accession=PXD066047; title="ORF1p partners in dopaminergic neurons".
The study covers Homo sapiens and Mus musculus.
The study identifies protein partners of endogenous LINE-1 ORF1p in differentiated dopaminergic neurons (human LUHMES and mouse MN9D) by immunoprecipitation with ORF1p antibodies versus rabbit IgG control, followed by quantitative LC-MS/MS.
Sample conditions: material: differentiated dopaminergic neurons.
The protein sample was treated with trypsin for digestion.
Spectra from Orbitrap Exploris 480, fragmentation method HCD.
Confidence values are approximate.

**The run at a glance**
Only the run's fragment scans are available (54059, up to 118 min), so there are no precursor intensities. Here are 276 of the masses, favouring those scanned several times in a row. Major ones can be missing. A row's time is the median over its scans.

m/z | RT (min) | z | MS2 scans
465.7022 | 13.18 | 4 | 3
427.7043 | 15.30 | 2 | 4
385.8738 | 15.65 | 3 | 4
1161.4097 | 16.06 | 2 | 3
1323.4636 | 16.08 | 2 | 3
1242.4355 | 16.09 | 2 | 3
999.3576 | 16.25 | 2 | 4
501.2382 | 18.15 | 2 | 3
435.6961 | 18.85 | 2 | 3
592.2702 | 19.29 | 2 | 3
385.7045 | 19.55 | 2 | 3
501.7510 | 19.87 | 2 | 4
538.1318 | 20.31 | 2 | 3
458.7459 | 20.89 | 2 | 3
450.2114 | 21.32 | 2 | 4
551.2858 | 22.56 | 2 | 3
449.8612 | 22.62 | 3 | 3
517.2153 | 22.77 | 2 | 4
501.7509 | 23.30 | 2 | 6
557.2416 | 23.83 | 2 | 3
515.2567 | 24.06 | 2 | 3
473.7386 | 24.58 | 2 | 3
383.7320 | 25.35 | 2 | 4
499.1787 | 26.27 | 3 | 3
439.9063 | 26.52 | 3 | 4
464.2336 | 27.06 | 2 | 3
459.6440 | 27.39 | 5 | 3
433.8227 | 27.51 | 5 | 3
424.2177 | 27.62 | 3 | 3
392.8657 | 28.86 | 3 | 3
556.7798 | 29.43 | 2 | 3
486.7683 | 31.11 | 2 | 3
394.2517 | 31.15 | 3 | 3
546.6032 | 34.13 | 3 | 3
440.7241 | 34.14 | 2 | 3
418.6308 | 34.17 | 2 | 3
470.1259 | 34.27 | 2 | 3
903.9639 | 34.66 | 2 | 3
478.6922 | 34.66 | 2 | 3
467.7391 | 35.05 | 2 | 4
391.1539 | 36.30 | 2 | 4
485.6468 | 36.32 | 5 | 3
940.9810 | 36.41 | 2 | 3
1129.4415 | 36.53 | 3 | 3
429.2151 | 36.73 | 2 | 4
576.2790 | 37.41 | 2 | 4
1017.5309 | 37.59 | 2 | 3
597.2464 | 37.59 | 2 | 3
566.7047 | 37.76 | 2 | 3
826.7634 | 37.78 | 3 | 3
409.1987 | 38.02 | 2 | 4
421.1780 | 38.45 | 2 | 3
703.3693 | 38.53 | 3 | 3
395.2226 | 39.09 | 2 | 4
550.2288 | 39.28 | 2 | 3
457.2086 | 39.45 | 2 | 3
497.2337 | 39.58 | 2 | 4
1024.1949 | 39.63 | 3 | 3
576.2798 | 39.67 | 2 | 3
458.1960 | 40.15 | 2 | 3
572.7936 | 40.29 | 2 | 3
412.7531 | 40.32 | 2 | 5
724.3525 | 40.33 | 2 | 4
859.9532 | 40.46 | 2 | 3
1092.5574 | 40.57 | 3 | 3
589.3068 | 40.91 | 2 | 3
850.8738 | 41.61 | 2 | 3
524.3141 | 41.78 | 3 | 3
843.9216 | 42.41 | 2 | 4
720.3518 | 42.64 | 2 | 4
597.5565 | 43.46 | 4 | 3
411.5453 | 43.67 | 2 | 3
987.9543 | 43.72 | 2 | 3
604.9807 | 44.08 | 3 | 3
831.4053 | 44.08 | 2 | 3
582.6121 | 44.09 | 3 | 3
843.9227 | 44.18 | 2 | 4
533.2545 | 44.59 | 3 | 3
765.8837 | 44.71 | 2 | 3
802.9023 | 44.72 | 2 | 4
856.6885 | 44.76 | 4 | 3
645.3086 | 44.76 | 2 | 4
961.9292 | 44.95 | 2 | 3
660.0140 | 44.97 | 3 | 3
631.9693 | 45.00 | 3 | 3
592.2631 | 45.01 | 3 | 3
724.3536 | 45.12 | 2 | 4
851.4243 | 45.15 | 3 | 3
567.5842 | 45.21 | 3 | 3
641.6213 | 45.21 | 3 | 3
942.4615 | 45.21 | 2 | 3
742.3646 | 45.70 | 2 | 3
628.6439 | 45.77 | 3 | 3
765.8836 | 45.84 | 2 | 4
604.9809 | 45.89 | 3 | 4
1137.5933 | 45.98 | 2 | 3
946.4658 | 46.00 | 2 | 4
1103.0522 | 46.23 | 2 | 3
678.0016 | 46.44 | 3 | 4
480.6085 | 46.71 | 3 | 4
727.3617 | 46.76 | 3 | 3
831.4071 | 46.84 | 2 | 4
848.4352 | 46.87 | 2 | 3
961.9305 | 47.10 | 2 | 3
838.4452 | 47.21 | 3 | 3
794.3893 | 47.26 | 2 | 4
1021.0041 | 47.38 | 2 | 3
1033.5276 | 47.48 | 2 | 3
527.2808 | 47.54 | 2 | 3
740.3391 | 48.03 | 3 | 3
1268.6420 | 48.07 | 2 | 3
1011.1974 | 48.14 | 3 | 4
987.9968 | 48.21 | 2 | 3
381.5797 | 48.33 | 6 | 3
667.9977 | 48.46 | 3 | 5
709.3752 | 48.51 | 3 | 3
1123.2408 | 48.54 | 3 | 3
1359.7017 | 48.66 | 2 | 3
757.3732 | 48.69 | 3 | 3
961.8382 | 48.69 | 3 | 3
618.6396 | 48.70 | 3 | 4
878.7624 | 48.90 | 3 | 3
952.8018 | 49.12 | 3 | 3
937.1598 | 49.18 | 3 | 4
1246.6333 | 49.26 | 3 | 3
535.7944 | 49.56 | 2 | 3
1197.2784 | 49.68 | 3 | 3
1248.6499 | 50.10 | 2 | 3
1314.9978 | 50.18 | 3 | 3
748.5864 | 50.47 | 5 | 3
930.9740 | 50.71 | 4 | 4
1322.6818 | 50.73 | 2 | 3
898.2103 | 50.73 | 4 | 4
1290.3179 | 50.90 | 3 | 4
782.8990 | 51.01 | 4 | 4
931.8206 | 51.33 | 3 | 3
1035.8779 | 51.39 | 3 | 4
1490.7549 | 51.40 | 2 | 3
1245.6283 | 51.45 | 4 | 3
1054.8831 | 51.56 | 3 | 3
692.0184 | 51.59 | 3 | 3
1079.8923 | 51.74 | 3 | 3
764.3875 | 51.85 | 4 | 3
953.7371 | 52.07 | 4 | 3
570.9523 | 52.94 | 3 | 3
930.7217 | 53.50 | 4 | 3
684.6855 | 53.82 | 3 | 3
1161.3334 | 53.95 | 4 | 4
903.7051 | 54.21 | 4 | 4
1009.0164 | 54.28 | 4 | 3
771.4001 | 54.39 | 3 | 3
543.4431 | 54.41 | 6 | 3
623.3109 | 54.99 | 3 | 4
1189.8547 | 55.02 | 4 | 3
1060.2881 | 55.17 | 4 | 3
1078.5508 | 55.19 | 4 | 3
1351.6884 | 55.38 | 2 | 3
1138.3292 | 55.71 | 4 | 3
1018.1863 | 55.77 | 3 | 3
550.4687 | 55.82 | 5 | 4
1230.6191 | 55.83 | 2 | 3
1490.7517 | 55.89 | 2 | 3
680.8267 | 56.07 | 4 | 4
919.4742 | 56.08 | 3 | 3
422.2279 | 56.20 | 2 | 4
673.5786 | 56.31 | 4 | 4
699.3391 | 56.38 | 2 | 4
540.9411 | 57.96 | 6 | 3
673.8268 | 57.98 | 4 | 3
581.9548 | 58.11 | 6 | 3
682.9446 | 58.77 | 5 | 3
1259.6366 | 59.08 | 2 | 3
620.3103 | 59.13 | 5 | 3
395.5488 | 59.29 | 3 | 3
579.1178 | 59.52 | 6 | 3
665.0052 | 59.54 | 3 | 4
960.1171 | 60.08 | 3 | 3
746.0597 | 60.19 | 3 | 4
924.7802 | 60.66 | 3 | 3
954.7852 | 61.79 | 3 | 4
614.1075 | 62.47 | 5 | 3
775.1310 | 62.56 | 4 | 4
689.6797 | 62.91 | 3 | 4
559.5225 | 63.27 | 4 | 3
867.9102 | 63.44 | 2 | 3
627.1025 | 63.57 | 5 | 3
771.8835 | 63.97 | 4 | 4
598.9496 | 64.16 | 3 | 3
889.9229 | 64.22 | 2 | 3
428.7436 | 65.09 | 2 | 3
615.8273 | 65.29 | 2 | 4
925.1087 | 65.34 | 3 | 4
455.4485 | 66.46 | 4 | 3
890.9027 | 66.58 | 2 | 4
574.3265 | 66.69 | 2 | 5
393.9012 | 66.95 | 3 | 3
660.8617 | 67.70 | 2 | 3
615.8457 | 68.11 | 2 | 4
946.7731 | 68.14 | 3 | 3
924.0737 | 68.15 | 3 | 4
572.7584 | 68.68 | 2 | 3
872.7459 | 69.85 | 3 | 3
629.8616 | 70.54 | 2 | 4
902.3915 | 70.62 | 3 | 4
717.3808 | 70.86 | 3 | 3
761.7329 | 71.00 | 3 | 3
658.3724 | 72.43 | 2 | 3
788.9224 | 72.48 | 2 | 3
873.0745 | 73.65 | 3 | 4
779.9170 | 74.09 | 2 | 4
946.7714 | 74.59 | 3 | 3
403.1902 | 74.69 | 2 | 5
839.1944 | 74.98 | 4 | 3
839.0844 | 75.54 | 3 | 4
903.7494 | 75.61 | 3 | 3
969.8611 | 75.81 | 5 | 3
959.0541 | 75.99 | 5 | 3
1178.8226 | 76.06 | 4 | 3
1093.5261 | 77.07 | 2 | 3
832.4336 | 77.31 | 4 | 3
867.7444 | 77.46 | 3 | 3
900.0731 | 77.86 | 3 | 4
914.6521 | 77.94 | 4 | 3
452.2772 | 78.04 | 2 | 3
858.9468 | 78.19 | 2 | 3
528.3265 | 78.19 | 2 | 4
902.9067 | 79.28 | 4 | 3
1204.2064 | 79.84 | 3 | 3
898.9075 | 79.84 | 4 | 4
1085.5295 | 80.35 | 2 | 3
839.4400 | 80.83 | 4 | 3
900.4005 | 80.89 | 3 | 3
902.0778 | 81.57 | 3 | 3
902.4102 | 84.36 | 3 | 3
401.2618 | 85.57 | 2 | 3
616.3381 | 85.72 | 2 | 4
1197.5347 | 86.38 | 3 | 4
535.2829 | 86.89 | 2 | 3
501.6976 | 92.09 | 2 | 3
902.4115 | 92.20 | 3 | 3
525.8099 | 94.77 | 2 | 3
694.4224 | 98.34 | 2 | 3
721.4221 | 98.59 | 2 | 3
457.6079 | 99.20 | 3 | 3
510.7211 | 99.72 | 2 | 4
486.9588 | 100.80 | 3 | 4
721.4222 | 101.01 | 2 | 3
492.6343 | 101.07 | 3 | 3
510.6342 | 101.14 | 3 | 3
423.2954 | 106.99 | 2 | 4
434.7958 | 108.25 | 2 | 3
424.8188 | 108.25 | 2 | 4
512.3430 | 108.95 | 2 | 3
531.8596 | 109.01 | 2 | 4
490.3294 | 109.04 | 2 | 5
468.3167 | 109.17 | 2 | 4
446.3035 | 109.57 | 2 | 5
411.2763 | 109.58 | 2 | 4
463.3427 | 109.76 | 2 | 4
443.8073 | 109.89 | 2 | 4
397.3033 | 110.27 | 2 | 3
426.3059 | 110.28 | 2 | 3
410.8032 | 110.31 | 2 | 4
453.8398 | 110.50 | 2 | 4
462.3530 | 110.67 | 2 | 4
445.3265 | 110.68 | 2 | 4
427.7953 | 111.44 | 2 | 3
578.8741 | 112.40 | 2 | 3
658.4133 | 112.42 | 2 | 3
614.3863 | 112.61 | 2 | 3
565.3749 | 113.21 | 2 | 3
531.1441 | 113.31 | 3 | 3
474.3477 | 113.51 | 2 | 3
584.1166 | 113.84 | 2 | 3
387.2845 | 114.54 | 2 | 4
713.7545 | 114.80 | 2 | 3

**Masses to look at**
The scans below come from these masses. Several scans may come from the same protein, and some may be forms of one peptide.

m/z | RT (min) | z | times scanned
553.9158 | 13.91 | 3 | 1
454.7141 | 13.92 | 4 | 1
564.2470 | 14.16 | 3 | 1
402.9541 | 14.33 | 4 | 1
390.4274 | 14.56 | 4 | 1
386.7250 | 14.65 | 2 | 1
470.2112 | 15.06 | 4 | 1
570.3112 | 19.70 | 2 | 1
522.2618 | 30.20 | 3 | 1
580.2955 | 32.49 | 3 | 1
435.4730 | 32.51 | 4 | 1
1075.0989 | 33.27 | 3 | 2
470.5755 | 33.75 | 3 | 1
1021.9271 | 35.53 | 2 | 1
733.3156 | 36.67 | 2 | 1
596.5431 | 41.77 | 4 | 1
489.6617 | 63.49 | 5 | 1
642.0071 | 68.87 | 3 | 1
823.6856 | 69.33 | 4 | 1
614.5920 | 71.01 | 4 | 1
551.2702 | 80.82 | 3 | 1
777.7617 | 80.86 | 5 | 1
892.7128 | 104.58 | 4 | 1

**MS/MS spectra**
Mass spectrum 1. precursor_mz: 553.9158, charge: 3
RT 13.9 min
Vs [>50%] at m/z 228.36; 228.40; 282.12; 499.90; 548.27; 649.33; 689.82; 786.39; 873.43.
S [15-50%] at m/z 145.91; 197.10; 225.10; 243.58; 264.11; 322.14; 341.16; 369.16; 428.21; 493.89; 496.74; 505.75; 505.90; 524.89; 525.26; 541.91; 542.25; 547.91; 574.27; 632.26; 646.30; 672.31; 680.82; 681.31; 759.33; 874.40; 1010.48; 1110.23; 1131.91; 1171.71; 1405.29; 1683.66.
Top candidate: SGHSGSHHSHTTSQGR
ID confidence: 99%
Protein: Filaggrin (FLG, P20930), a common contaminant
Peak assignments: 649.33 [y6] | 689.82 [y13++] | 873.43 [y8] | 786.39 [y7] | 548.27 [y5] | 282.12 [b3] | 225.10 [HS internal] | 505.90 [y14+++] | 680.82 [y13-H2O++] | 547.91 [prec-H2O+++] | 646.30 [y12++] | 369.16 [b4] | 1010.48 [y9] | 341.16 [a4] | 496.74 [y9-H2O++] | 197.10 [HS-CO internal] | 428.21 [y8-H2O++] | 264.11 [b3-H2O] | 505.75 [y9++] | 574.27 [y10++] | 681.31 [y13-NH3++] | 632.26 [b7-H2O]

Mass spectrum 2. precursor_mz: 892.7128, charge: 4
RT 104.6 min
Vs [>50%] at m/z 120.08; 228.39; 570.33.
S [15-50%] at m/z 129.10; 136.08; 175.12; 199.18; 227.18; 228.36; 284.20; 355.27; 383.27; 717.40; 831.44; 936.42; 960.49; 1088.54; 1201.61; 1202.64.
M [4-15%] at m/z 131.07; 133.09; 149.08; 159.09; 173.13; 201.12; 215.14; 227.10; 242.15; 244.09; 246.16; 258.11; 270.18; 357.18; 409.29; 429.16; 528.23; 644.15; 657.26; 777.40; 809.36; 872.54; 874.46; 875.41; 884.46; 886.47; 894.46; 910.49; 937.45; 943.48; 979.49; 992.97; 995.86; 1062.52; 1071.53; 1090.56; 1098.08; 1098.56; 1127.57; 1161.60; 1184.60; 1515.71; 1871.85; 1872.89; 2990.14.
Top candidate: LIGVPESDVEN(deam)GTKLENTLQDIIQENFPNLAR
ID confidence: 65%
Lower-ranked matches: LIGVPESDVENGTKLENTLQDIIQENFPNLAR selected as M+1 20%
A deamidated peptide is hard to tell from a heavier isotope of the unmodified one.
Protein: LINE-1 retrotransposable element ORF1 protein (L1RE1, Q9UN81)
Peak assignments (first sequence): 570.33 [y5] | 120.08 [F immonium] | 284.20 [b3] | 1088.54 [y9] | 355.27 [a4] | 227.18 [b2] | 199.18 [a2] | 831.44 [y7] | 960.49 [y8] | 1201.61 [y10] | 175.12 [y1] | 383.27 [b4] | 717.40 [y6] | 1071.53 [y9-NH3] | 244.09 [EN internal] | 242.15 [LQ internal] | 227.10 [PE internal] | 910.49 [b9] | 1184.60 [y10-NH3] | 429.16 [PESD internal] | 886.47 [y15++] | 1127.57 [b21++] | 943.48 [y16++] | 258.11 [QE internal] | 1062.52 [y28+++] | 246.16 [y2] | 270.18 [IGV internal] | 528.23 [PESDV internal] | 215.14 [TL internal] | 777.40 [b15++]

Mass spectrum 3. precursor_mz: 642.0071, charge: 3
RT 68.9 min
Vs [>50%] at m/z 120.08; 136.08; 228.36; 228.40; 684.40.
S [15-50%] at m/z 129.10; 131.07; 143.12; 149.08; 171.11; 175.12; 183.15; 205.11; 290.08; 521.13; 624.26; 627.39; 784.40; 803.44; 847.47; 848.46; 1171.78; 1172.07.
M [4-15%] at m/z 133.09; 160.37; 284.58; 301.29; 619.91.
Top candidate: GLM(ox)GPFSKEIYGPILER selected as M+1
ID confidence: 90%
Protein: Alpha-aminoadipic semialdehyde synthase, mitochondrial (AASS, Q9UDR5)
Peak assignments: 684.40 [y6] | 136.08 [Y immonium] | 120.08 [F immonium] | 847.47 [y7] | 627.39 [y5] | 143.12 [a2] | 175.12 [y1] | 803.44 [y14++] | 171.11 [b2]

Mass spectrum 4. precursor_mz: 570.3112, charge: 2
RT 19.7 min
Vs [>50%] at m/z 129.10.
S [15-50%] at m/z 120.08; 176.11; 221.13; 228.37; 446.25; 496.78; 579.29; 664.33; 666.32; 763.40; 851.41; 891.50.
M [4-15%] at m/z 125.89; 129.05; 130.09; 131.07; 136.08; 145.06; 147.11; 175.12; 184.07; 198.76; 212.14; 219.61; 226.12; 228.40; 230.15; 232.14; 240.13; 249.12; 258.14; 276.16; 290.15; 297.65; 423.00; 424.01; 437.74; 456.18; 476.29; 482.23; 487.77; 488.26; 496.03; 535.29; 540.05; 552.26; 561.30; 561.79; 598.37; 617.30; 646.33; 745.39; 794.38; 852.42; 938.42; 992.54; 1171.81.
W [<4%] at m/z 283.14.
Top candidate: FTKVEMKEK
ID confidence: 99%
Protein: LINE-1 retrotransposable element ORF1 protein (L1RE1, Q9UN81)
Peak assignments: 129.10 [y1-H2O] | 763.40 [y6] | 120.08 [F immonium] | 891.50 [y7] | 664.33 [y5] | 221.13 [a2] | 446.25 [y7++] | 496.78 [y8++] | 230.15 [TK internal] | 535.29 [y4] | 992.54 [y8] | 147.11 [y1] | 476.29 [b4] | 258.14 [y2-H2O] | 488.26 [b8-H2O++] | 249.12 [b2] | 561.79 [prec-NH3++] | 130.09 [y1-NH3] | 646.33 [y5-H2O] | 561.30 [prec-H2O++] | 487.77 [y8-H2O++] | 212.14 [TK-H2O internal] | 745.39 [y6-H2O] | 437.74 [y7-NH3++] | 276.16 [y2]

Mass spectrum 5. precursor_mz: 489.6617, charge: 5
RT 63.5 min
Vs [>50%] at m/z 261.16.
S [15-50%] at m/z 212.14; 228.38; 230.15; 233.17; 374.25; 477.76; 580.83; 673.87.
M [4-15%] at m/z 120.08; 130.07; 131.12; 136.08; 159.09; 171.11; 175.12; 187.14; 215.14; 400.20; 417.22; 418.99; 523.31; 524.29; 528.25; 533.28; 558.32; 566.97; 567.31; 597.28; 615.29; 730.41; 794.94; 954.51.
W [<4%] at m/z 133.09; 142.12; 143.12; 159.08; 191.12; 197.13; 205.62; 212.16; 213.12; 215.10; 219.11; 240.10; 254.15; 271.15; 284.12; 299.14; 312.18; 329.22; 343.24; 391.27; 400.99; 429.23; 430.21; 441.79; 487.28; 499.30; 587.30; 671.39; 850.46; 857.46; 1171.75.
Top candidate: RNEQSLQEIWDYVKRPNLR
ID confidence: 99%
Protein: LINE-1 retrotransposable element ORF1 protein (L1RE1, Q9UN81)
Peak assignments: 673.87 [y10++] | 580.83 [y9++] | 523.31 [y8++] | 159.09 [W immonium] | 615.29 [b5] | 136.08 [Y immonium] | 730.41 [y11++] | 597.28 [b5-H2O] | 528.25 [b4] | 175.12 [y1] | 794.94 [y12++] | 400.20 [b3] | 299.14 [b5-H2O++] | 271.15 [b2] | 499.30 [y4] | 487.28 [y11+++] | 441.79 [y7++]

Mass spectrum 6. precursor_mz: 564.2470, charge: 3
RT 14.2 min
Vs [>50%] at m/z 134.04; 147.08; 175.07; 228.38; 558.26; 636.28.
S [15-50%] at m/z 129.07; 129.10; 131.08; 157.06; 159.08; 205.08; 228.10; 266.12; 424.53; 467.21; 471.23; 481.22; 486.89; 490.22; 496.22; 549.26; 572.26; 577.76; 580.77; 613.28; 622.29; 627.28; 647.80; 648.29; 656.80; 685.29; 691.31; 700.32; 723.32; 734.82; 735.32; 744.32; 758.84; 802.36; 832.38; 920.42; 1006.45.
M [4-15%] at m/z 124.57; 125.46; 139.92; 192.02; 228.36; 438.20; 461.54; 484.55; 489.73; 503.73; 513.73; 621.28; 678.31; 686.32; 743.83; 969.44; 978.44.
Top candidate: SSAGERHGSHHQQSAD
ID confidence: 99%
Protein: Filaggrin (FLG, P20930), a common contaminant
Peak assignments: 147.08 [a2] | 134.04 [y1] | 175.07 [b2] | 636.28 [b12++] | 490.22 [SHHQ internal] | 758.84 [y14++] | 735.32 [b14-NH3++] | 1006.45 [b10] | 572.26 [b11++] | 159.08 [SA internal] | 129.07 [AG internal] | 205.08 [y2] | 157.06 [b2-H2O] | 734.82 [b14-H2O++] | 700.32 [b13++] | 723.32 [y13++] | 685.29 [y6] | 228.10 [b3-H2O] | 131.08 [SA-CO internal] | 481.22 [HQQS internal] | 802.36 [y15++] | 691.31 [b13-H2O++] | 266.12 [HQ internal] | 627.28 [b12-H2O++] | 621.28 [y11-H2O++] | 503.73 [b10++] | 743.83 [b14++]

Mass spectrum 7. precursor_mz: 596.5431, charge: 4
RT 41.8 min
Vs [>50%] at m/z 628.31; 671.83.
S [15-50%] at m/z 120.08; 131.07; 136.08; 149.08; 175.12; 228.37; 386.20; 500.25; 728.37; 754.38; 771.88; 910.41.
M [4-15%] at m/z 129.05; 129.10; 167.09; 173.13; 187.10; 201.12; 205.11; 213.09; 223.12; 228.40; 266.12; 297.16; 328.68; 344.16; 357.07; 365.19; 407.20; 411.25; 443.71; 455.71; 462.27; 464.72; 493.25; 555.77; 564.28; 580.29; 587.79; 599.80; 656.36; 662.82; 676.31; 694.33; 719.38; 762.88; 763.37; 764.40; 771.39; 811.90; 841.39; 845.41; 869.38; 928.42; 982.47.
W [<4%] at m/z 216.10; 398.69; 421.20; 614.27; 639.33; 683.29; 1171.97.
Top candidate: NLHQSNFSLSGAQIDDNNPRR
ID confidence: 99%
Protein: Dihydropyrimidinase-related protein 1 (CRMP1, Q14194)
Peak assignments: 671.83 [y12++] | 628.31 [y11++] | 120.08 [F immonium] | 728.37 [y13++] | 771.88 [y14++] | 386.20 [y6++] | 175.12 [y1] | 500.25 [y8++] | 910.41 [b8-H2O] | 694.33 [b6] | 328.68 [y5++] | 564.28 [y9++] | 599.80 [y10++] | 173.13 [SL-CO internal] | 555.77 [b10-H2O++] | 841.39 [b7] | 928.42 [b8] | 869.38 [y7-NH3] | 493.25 [b4] | 365.19 [b3] | 656.36 [y5] | 443.71 [y7++] | 662.82 [y12-H2O++] | 580.29 [b5] | 982.47 [y8-NH3] | 845.41 [y15++] | 771.39 [y6] | 344.16 [SGAQ internal] | 763.37 [y14-NH3++] | 266.12 [HQ internal] | 676.31 [b6-H2O] | 455.71 [b8-H2O++] | 411.25 [y3-NH3] | 201.12 [SL internal] | 464.72 [b8++] | 762.88 [y14-H2O++] | 421.20 [b7++] | 216.10 [QS internal] | 639.33 [y5-NH3]

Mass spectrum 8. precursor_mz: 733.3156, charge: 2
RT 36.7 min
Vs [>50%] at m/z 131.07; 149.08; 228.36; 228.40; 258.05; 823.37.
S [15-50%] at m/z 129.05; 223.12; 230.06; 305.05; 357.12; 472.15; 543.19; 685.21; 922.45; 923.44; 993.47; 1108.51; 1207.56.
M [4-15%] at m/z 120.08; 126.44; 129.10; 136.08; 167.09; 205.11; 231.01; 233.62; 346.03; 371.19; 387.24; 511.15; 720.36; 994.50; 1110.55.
Top candidate: (pyro)-QMNDAHHGGWTTK
ID confidence: 90%
Protein: Phosphatidylinositol 4,5-bisphosphate 3-kinase catalytic subunit alpha isoform (PIK3CA, P42336)
Peak assignments: 472.15 [b4] | 543.19 [b5] | 357.12 [b3] | 923.44 [y8] | 994.50 [y9] | 129.10 [y1-H2O]

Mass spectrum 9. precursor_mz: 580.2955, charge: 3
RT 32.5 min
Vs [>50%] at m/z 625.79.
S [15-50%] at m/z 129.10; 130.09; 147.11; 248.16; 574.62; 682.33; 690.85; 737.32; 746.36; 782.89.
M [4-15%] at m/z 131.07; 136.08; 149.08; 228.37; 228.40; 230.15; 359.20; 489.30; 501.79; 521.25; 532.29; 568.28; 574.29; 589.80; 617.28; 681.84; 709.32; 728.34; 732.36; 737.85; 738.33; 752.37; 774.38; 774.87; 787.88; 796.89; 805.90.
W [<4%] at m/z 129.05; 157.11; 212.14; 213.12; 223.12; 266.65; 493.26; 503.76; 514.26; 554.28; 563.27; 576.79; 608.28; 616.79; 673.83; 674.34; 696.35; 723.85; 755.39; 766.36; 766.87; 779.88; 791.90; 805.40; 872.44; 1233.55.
Top candidate: RSNYSELREDIQTK
ID confidence: 99%
Protein: LINE-1 retrotransposable element ORF1 protein (L1RE1, Q9UN81)
Peak assignments: 625.79 [b10++] | 746.36 [b12++] | 682.33 [b11++] | 129.10 [y1-H2O] | 248.16 [y2] | 147.11 [y1] | 737.32 [b6] | 130.09 [y1-NH3] | 574.62 [prec-NH3+++] | 782.89 [y13-H2O++] | 501.79 [y8++] | 574.29 [prec-H2O+++] | 796.89 [b13++] | 617.28 [b10-NH3++] | 136.08 [Y immonium] | 787.88 [b13-H2O++] | 230.15 [y2-H2O] | 737.85 [b12-NH3++] | 709.32 [a6] | 489.30 [y4] | 568.28 [b9++] | 359.20 [y3-NH3] | 521.25 [b4] | 608.28 [b5] | 503.76 [b8++] | 514.26 [LRED internal] | 616.79 [b10-H2O++] | 872.44 [y7-NH3] | 1233.55 [b10-NH3]

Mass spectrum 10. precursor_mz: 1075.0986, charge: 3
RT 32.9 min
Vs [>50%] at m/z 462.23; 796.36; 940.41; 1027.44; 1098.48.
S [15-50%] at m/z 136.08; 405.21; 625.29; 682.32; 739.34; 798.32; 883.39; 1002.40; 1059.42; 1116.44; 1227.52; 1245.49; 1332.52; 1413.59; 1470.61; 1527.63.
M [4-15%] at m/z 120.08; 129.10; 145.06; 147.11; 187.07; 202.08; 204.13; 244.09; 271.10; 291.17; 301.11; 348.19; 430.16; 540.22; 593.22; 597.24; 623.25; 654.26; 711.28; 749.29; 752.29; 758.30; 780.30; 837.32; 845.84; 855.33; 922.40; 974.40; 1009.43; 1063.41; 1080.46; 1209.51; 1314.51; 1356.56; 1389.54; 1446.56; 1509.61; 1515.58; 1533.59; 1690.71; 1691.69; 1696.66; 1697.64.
Top candidate: GGSGGSHGGGSGFGGESGGSYGGGEEASGSGGGYGGGSGK
ID confidence: 99%
Protein: Keratin, type I cytoskeletal 9 (KRT9, P35527) (or a close relative), a common contaminant
Peak assignments: 1027.44 [y13] | 940.41 [y12] | 1098.48 [y14] | 462.23 [y6] | 796.36 [y10] | 1527.63 [y19] | 1227.52 [y15] | 1245.49 [b16] | 1002.40 [b13] | 883.39 [y11] | 739.34 [y9] | 136.08 [Y immonium] | 1470.61 [y18] | 405.21 [y5] | 1059.42 [b14] | 682.32 [y8] | 625.29 [y7] | 1116.44 [b15] | 1332.52 [b17] | 1413.59 [y17] | 798.32 [b11] | 204.13 [y2] | 348.19 [y4] | 187.07 [GE internal] | 1533.59 [b20] | 1446.56 [b19] | 855.33 [b12] | 540.22 [b7] | 291.17 [y3] | 1389.54 [b18] | 1696.66 [b21] | 758.30 [b20-H2O++] | 974.40 [a13] | 1356.56 [y16] | 1009.43 [y13-H2O] | 1209.51 [y15-H2O] | 711.28 [b10] | 244.09 [GGE internal] | 1515.58 [b20-H2O] | 654.26 [b9] | 1314.51 [b17-H2O] | 1690.71 [y20] | 597.24 [b8] | 301.11 [GGGE internal] | 1063.41 [b26++] | 1509.61 [y19-H2O] | 120.08 [F immonium] | 1080.46 [y14-H2O] | 129.10 [y1-H2O] | 623.25 [b16++] | 145.06 [GS internal] | 845.84 [y20++] | 837.32 [b12-H2O] | 780.30 [b11-H2O] | 922.40 [y12-H2O] | 202.08 [b3] | 147.11 [y1]

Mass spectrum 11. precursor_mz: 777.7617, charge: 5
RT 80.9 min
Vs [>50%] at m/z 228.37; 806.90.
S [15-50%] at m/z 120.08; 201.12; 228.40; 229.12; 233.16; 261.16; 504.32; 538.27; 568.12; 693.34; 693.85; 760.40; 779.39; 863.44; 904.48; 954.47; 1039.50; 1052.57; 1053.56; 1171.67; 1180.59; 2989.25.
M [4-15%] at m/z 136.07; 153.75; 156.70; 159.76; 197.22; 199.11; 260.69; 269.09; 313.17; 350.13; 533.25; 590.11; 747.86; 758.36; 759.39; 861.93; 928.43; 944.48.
Top candidate: DLIDNSFNRYTFNEDEGELPEWFVQEEKQHR
ID confidence: 90%
Protein: pre-rRNA 2'-O-ribose RNA methyltransferase FTSJ3 (FTSJ3, Q8IY81)
Peak assignments: 806.90 [y12++] | 201.12 [a2] | 120.08 [F immonium] | 229.12 [b2] | 1053.56 [y8] | 693.85 [y10++] | 538.27 [b9++] | 863.44 [y13++] | 954.47 [y7] | 758.36 [y11++] | 136.07 [Y immonium]

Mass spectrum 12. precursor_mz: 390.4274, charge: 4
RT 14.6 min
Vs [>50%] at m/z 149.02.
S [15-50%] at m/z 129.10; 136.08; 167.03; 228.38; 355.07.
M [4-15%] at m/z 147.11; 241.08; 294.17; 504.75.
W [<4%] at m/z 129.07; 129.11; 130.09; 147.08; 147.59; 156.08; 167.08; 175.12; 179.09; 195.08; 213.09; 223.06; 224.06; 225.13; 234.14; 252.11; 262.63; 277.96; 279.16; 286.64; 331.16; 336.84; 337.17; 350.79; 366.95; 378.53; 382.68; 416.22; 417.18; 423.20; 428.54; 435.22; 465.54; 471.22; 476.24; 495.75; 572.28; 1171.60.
Top candidate: EEEYGKNHHNSSK
ID confidence: 99%
Protein: Filaggrin (FLG, P20930), a common contaminant
Peak assignments: 129.10 [y1-H2O] | 136.08 [Y immonium] | 504.75 [y9++] | 147.11 [y1] | 241.08 [b2-H2O] | 435.22 [y4] | 286.64 [y5++] | 572.28 [y5] | 336.84 [y9+++] | 476.24 [y8++] | 234.14 [y2] | 495.75 [y9-H2O++] | 130.09 [y1-NH3]

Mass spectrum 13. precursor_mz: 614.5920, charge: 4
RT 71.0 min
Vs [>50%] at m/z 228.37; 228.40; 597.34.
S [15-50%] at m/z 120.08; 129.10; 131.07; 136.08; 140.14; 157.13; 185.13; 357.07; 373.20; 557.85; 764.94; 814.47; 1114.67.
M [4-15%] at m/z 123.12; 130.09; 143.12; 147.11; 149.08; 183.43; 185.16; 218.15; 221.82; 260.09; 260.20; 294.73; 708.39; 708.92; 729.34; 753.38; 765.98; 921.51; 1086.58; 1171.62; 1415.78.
Top candidate: IAVGSDADVVIWDPDKLKTITAK
ID confidence: 99%
Protein: Dihydropyrimidinase-related protein 1 (CRMP1, Q14194)
Peak assignments: 557.85 [y10++] | 129.10 [y1-H2O] | 1114.67 [y10] | 764.94 [y13++] | 157.13 [a2] | 185.13 [b2] | 814.47 [y14++] | 729.34 [b8] | 1171.62 [y22++] | 1415.78 [y12] | 1086.58 [y20++] | 921.51 [y16++] | 708.39 [y12++] | 147.11 [y1] | 130.09 [y1-NH3] | 218.15 [y2] | 260.09 [GSD internal]

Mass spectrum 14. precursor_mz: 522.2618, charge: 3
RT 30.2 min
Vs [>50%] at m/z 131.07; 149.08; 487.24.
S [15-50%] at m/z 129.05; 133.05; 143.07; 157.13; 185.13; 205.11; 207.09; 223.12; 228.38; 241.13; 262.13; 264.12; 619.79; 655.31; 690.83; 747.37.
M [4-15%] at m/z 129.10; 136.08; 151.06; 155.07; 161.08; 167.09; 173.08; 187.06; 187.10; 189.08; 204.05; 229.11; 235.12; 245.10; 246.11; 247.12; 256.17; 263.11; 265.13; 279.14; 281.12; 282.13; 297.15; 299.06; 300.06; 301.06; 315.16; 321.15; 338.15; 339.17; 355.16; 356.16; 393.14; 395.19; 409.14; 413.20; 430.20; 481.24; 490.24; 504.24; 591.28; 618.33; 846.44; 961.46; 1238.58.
Top candidate: ALAAGGYDVEKNNSR
ID confidence: 99%
Protein: Histone H1.5 (H1-5, P16401)
Peak assignments: 157.13 [a2] | 185.13 [b2] | 619.79 [y11++] | 690.83 [y13++] | 655.31 [y12++] | 747.37 [y6] | 961.46 [y8] | 136.08 [Y immonium] | 618.33 [y5] | 846.44 [y7] | 490.24 [y4] | 256.17 [b3] | 591.28 [y10++] | 393.14 [GGYD internal] | 1238.58 [y11] | 481.24 [y8++]

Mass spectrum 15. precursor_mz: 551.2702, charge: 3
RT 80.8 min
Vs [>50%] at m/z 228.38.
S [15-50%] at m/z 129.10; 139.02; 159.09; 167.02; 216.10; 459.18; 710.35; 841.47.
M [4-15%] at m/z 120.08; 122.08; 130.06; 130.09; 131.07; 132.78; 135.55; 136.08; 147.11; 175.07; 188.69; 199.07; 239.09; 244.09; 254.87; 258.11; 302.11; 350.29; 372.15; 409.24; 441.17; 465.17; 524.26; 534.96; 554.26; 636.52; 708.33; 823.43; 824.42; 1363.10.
Top candidate: NEQSLQEIWDYVK
ID confidence: 99%
Protein: LINE-1 retrotransposable element ORF1 protein (L1RE1, Q9UN81)
Peak assignments: 710.35 [y5] | 159.09 [W immonium] | 129.10 [y1-H2O] | 459.18 [b4] | 216.10 [a2] | 136.08 [Y immonium] | 147.11 [y1] | 524.26 [y4] | 244.09 [b2] | 465.17 [WDY internal] | 409.24 [y3] | 130.09 [y1-NH3] | 554.26 [b5-H2O] | 823.43 [y6] | 441.17 [b4-H2O] | 372.15 [b3]

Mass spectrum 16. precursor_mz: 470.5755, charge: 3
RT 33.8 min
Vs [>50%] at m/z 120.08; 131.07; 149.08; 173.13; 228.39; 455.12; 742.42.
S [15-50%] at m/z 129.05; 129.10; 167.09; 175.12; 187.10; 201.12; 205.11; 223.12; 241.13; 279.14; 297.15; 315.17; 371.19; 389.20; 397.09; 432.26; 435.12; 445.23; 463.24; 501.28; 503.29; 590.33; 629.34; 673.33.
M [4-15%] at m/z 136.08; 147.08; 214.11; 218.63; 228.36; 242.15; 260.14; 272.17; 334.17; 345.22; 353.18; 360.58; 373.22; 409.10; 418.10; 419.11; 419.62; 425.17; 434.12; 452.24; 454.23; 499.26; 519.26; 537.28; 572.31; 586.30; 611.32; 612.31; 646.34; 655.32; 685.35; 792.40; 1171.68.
Top candidate: VRNESSFSASLGR
ID confidence: 99%
Protein: Protein PRRC2B (PRRC2B, Q5JSZ5)
Peak assignments: 120.08 [b2-NH3++] | 590.33 [y6] | 432.26 [y4] | 673.33 [b6] | 175.12 [y1] | 241.13 [b4-H2O++] | 503.29 [y5] | 655.32 [b6-H2O] | 499.26 [b4] | 345.22 [y3] | 572.31 [y6-H2O] | 586.30 [b5]

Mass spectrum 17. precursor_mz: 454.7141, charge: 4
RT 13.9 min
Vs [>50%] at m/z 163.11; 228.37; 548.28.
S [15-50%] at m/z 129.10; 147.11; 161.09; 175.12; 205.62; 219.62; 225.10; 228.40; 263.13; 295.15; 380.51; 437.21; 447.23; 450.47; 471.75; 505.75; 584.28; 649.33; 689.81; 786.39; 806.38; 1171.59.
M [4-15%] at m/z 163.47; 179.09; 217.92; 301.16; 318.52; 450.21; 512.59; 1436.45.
Against scan 1, the neutral mass is about 156.10 Da heavier. The peaks in common include scan 1's y5, y6, y7, y9++ and y13++.
Top candidate: RSGHSGSHHSHTTSQGR
ID confidence: 99%
Protein: Filaggrin (FLG, P20930), a common contaminant
Peak assignments: 548.28 [y5] | 649.33 [y6] | 450.47 [prec-NH3++++] | 447.23 [y4] | 219.62 [b4++] | 263.13 [b5++] | 786.39 [y7] | 437.21 [y8++] | 806.38 [b8] | 505.75 [y9++] | 689.81 [y13++] | 175.12 [y1] | 450.21 [prec-H2O++++] | 301.16 [b3]

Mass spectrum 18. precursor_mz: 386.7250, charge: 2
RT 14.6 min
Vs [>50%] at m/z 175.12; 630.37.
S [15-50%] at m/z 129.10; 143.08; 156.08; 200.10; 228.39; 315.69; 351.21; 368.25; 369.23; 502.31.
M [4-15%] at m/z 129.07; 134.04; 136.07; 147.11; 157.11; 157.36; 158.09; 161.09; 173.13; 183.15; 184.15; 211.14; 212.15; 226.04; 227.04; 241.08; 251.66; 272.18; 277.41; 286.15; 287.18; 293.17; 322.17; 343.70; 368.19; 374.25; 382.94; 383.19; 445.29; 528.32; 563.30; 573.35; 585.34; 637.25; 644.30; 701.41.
Top candidate: AAGAGAAKR
ID confidence: 99%
Protein: Histone H1.5 (H1-5, P16401)
Peak assignments: 175.12 [y1] | 630.37 [y7] | 502.31 [y5] | 143.08 [b2] | 200.10 [b3] | 315.69 [y7++] | 351.21 [y8++] | 287.18 [y6++] | 129.07 [AG internal] | 374.25 [y3] | 251.66 [y5++] | 158.09 [y1-NH3] | 573.35 [y6] | 701.41 [y8] | 157.11 [y1-H2O] | 445.29 [y4]

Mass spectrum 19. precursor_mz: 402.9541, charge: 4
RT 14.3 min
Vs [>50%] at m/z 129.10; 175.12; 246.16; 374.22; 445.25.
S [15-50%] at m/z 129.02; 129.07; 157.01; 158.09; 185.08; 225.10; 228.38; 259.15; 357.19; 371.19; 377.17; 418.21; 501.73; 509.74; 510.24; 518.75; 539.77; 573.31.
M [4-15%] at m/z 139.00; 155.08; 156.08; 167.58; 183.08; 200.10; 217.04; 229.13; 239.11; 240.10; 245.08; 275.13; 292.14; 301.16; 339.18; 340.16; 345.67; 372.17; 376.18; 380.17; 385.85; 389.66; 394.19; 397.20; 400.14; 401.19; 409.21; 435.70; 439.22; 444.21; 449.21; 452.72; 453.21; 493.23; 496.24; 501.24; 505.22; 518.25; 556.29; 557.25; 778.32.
Top candidate: QQHQKGQSNQAQAR
ID confidence: 99%
Protein: Insulin-like growth factor 2 mRNA-binding protein 1 (IGF2BP1, Q9NZI8)
Peak assignments: 374.22 [y3] | 175.12 [y1] | 246.16 [y2] | 445.25 [y4] | 357.19 [y3-NH3] | 510.24 [b9-NH3++] | 518.75 [b9++] | 158.09 [y1-NH3] | 509.74 [b9-H2O++] | 418.21 [b7++] | 573.31 [y5] | 556.29 [y5-NH3] | 505.22 [b4-NH3] | 376.18 [b3-H2O] | 239.11 [b2-H2O] | 453.21 [b8-NH3++] | 452.72 [b8-H2O++] | 229.13 [a2] | 394.19 [b3] | 240.10 [b2-NH3] | 345.67 [b6-NH3++] | 409.21 [b7-H2O++] | 200.10 [QA internal]

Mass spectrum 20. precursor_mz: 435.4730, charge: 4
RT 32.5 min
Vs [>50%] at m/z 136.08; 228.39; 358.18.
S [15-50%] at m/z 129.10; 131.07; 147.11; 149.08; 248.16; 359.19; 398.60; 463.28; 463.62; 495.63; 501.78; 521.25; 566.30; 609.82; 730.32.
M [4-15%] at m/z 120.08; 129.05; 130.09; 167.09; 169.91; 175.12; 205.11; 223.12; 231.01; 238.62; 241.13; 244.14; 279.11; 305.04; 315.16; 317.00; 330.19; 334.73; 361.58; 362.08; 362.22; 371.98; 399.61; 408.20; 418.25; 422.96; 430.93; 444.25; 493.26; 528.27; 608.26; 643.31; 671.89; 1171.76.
The same neutral mass as scan 9, at another charge and at about the same time. Shared peaks include scan 9's b4, y1, y2 and y8++.
Top candidate: RSNYSELREDIQTK
ID confidence: 99%
Protein: LINE-1 retrotransposable element ORF1 protein (L1RE1, Q9UN81)
Peak assignments: 136.08 [Y immonium] | 358.18 [b3] | 129.10 [y1-H2O] | 609.82 [y10++] | 521.25 [b4] | 359.19 [y3-NH3] | 248.16 [y2] | 501.78 [y8++] | 566.30 [y9++] | 147.11 [y1] | 528.27 [ELRE internal] | 330.19 [a3] | 244.14 [b2] | 130.09 [y1-NH3]

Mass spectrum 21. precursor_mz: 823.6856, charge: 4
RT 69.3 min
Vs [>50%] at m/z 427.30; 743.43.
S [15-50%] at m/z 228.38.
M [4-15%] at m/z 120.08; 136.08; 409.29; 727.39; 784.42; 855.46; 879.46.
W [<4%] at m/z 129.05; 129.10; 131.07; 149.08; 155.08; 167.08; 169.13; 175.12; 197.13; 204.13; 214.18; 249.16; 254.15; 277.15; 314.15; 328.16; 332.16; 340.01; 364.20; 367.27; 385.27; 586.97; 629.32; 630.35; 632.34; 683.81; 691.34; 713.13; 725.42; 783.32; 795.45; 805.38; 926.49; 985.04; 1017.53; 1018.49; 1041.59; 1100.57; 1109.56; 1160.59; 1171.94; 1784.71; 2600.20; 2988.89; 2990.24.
Top candidate: IYPVGYFTKENPVKGSPGVPSFAAGPPISEGK selected as M+1
ID confidence: 90%
Protein: Corneodesmosin (CDSN, Q15517), a common contaminant
Peak assignments: 120.08 [F immonium] | 727.39 [y7] | 784.42 [y8] | 136.08 [Y immonium] | 855.46 [y9] | 249.16 [a2] | 926.49 [y10] | 629.32 [y13++] | 129.10 [y1-H2O] | 364.20 [y7++] | 1017.53 [b19++] | 1160.59 [y12] | 630.35 [y6] | 1100.57 [b21-H2O++] | 277.15 [b2] | 1109.56 [b21++] | 204.13 [y2]

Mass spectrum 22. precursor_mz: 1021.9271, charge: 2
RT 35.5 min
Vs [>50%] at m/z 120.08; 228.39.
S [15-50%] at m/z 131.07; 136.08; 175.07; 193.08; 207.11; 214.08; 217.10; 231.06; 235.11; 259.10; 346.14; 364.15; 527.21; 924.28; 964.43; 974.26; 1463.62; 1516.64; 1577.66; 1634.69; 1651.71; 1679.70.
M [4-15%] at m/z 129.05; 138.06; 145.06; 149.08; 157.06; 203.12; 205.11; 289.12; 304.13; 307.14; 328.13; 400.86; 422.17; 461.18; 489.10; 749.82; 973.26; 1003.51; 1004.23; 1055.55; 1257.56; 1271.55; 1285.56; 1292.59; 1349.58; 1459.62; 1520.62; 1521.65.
Top candidate: FSSSGGGGGGGRFSSSSGYGGGSS
ID confidence: 99%
Protein: Keratin, type I cytoskeletal 9 (KRT9, P35527) (or a close relative), a common contaminant
Peak assignments: 120.08 [F immonium] | 136.08 [Y immonium] | 1634.69 [y20] | 235.11 [b2] | 259.10 [SGGG internal] | 1577.66 [y19] | 364.15 [y5] | 207.11 [a2] | 346.14 [y5-H2O] | 1463.62 [y17] | 1679.70 [b19] | 1516.64 [b18] | 1651.71 [a19] | 964.43 [b12] | 527.21 [y6] | 175.07 [y2-H2O] | 193.08 [y2] | 217.10 [b2-H2O] | 749.82 [b18-H2O++] | 1520.62 [y18] | 1349.58 [y15] | 1459.62 [b17] | 1257.56 [a15] | 289.12 [y4-H2O] | 304.13 [b3-H2O] | 1285.56 [b15] | 145.06 [SG internal]

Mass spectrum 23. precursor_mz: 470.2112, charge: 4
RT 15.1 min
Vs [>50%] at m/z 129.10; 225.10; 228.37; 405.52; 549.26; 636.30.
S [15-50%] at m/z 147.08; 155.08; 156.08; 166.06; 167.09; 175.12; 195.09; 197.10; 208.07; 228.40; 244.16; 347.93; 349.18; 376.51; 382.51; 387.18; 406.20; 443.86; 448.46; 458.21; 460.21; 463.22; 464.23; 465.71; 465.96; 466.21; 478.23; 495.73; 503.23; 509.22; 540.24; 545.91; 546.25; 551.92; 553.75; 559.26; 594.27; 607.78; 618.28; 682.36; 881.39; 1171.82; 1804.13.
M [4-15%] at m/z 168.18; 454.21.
Top candidate: SHQEDRASHGHSAESSR
ID confidence: 99%
Protein: Filaggrin (FLG, P20930), a common contaminant
Peak assignments: 225.10 [b2] | 636.30 [y6] | 549.26 [y5] | 387.18 [y7++] | 478.23 [y4] | 551.92 [y15+++] | 466.21 [y13+++] | 197.10 [a2] | 443.86 [b12+++] | 465.96 [prec-NH3++++] | 465.71 [prec-H2O++++] | 175.12 [y1] | 618.28 [y6-H2O] | 460.21 [y4-H2O] | 349.18 [y3]

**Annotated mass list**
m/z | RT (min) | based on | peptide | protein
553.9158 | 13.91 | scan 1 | SGHSGSHHSHTTSQGR | FLG, a contaminant
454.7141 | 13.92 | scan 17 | RSGHSGSHHSHTTSQGR | FLG, a contaminant
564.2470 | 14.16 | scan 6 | SSAGERHGSHHQQSAD | FLG, a contaminant
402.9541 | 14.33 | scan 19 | QQHQKGQSNQAQAR | IGF2BP1
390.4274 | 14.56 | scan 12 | EEEYGKNHHNSSK | FLG, a contaminant
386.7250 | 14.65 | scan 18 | AAGAGAAKR | H1-5
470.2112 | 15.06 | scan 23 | SHQEDRASHGHSAESSR | FLG, a contaminant
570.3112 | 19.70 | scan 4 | FTKVEMKEK | L1RE1
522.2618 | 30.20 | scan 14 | ALAAGGYDVEKNNSR | H1-5
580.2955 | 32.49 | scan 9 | RSNYSELREDIQTK | L1RE1
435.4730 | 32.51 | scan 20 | RSNYSELREDIQTK | L1RE1
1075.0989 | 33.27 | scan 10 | GGSGGSHGGGSGFGGESGGSYGGGEEASGSGGGYGGGSGK | KRT9 (or a close relative), a contaminant
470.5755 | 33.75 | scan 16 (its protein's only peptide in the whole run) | VRNESSFSASLGR | PRRC2B (rests on one peptide)
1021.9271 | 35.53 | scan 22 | FSSSGGGGGGGRFSSSSGYGGGSS | KRT9 (or a close relative), a contaminant
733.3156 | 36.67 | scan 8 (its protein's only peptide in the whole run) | (pyro)-QMNDAHHGGWTTK | PIK3CA (rests on one peptide)
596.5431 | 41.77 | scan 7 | NLHQSNFSLSGAQIDDNNPRR | CRMP1
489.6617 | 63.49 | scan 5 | RNEQSLQEIWDYVKRPNLR | L1RE1
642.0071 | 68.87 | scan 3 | GLM(ox)GPFSKEIYGPILER selected as M+1 | AASS
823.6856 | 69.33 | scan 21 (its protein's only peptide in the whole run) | IYPVGYFTKENPVKGSPGVPSFAAGPPISEGK selected as M+1 | CDSN, a contaminant (rests on one peptide)
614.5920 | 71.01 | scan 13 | IAVGSDADVVIWDPDKLKTITAK | CRMP1
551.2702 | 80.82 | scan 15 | NEQSLQEIWDYVK | L1RE1
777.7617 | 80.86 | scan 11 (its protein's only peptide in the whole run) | DLIDNSFNRYTFNEDEGELPEWFVQEEKQHR | FTSJ3 (rests on one peptide)
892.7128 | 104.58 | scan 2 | LIGVPESDVEN(deam)GTKLENTLQDIIQENFPNLAR (uncertain) | L1RE1

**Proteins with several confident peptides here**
- Scans 1, 6, 12, 17 and 23: 5 peptides of Filaggrin (FLG, P20930), a common contaminant. These scans cover residues 170-182, 538-554, 1635-1651 and 2324-2339 of its 4061 residues.
- Scans 2, 4, 5, 9, 15 and 20: 5 peptides of LINE-1 retrotransposable element ORF1 protein (L1RE1, Q9UN81). These scans cover residues 49-62, 141-191 and 221-229 of its 338 residues.
- Scans 7 and 13: 2 peptides of Dihydropyrimidinase-related protein 1 (CRMP1, Q14194). These scans cover residues 401-423 and 533-553 of its 572 residues.
- Scans 10 and 22: 2 peptides of Keratin, type I cytoskeletal 9 (KRT9, P35527), a common contaminant. These scans cover residues 35-58 and 580-619 of its 623 residues.
- Scans 14 and 18: 2 peptides of Histone H1.5 (H1-5, P16401). These scans cover residues 28-36 and 68-82 of its 226 residues.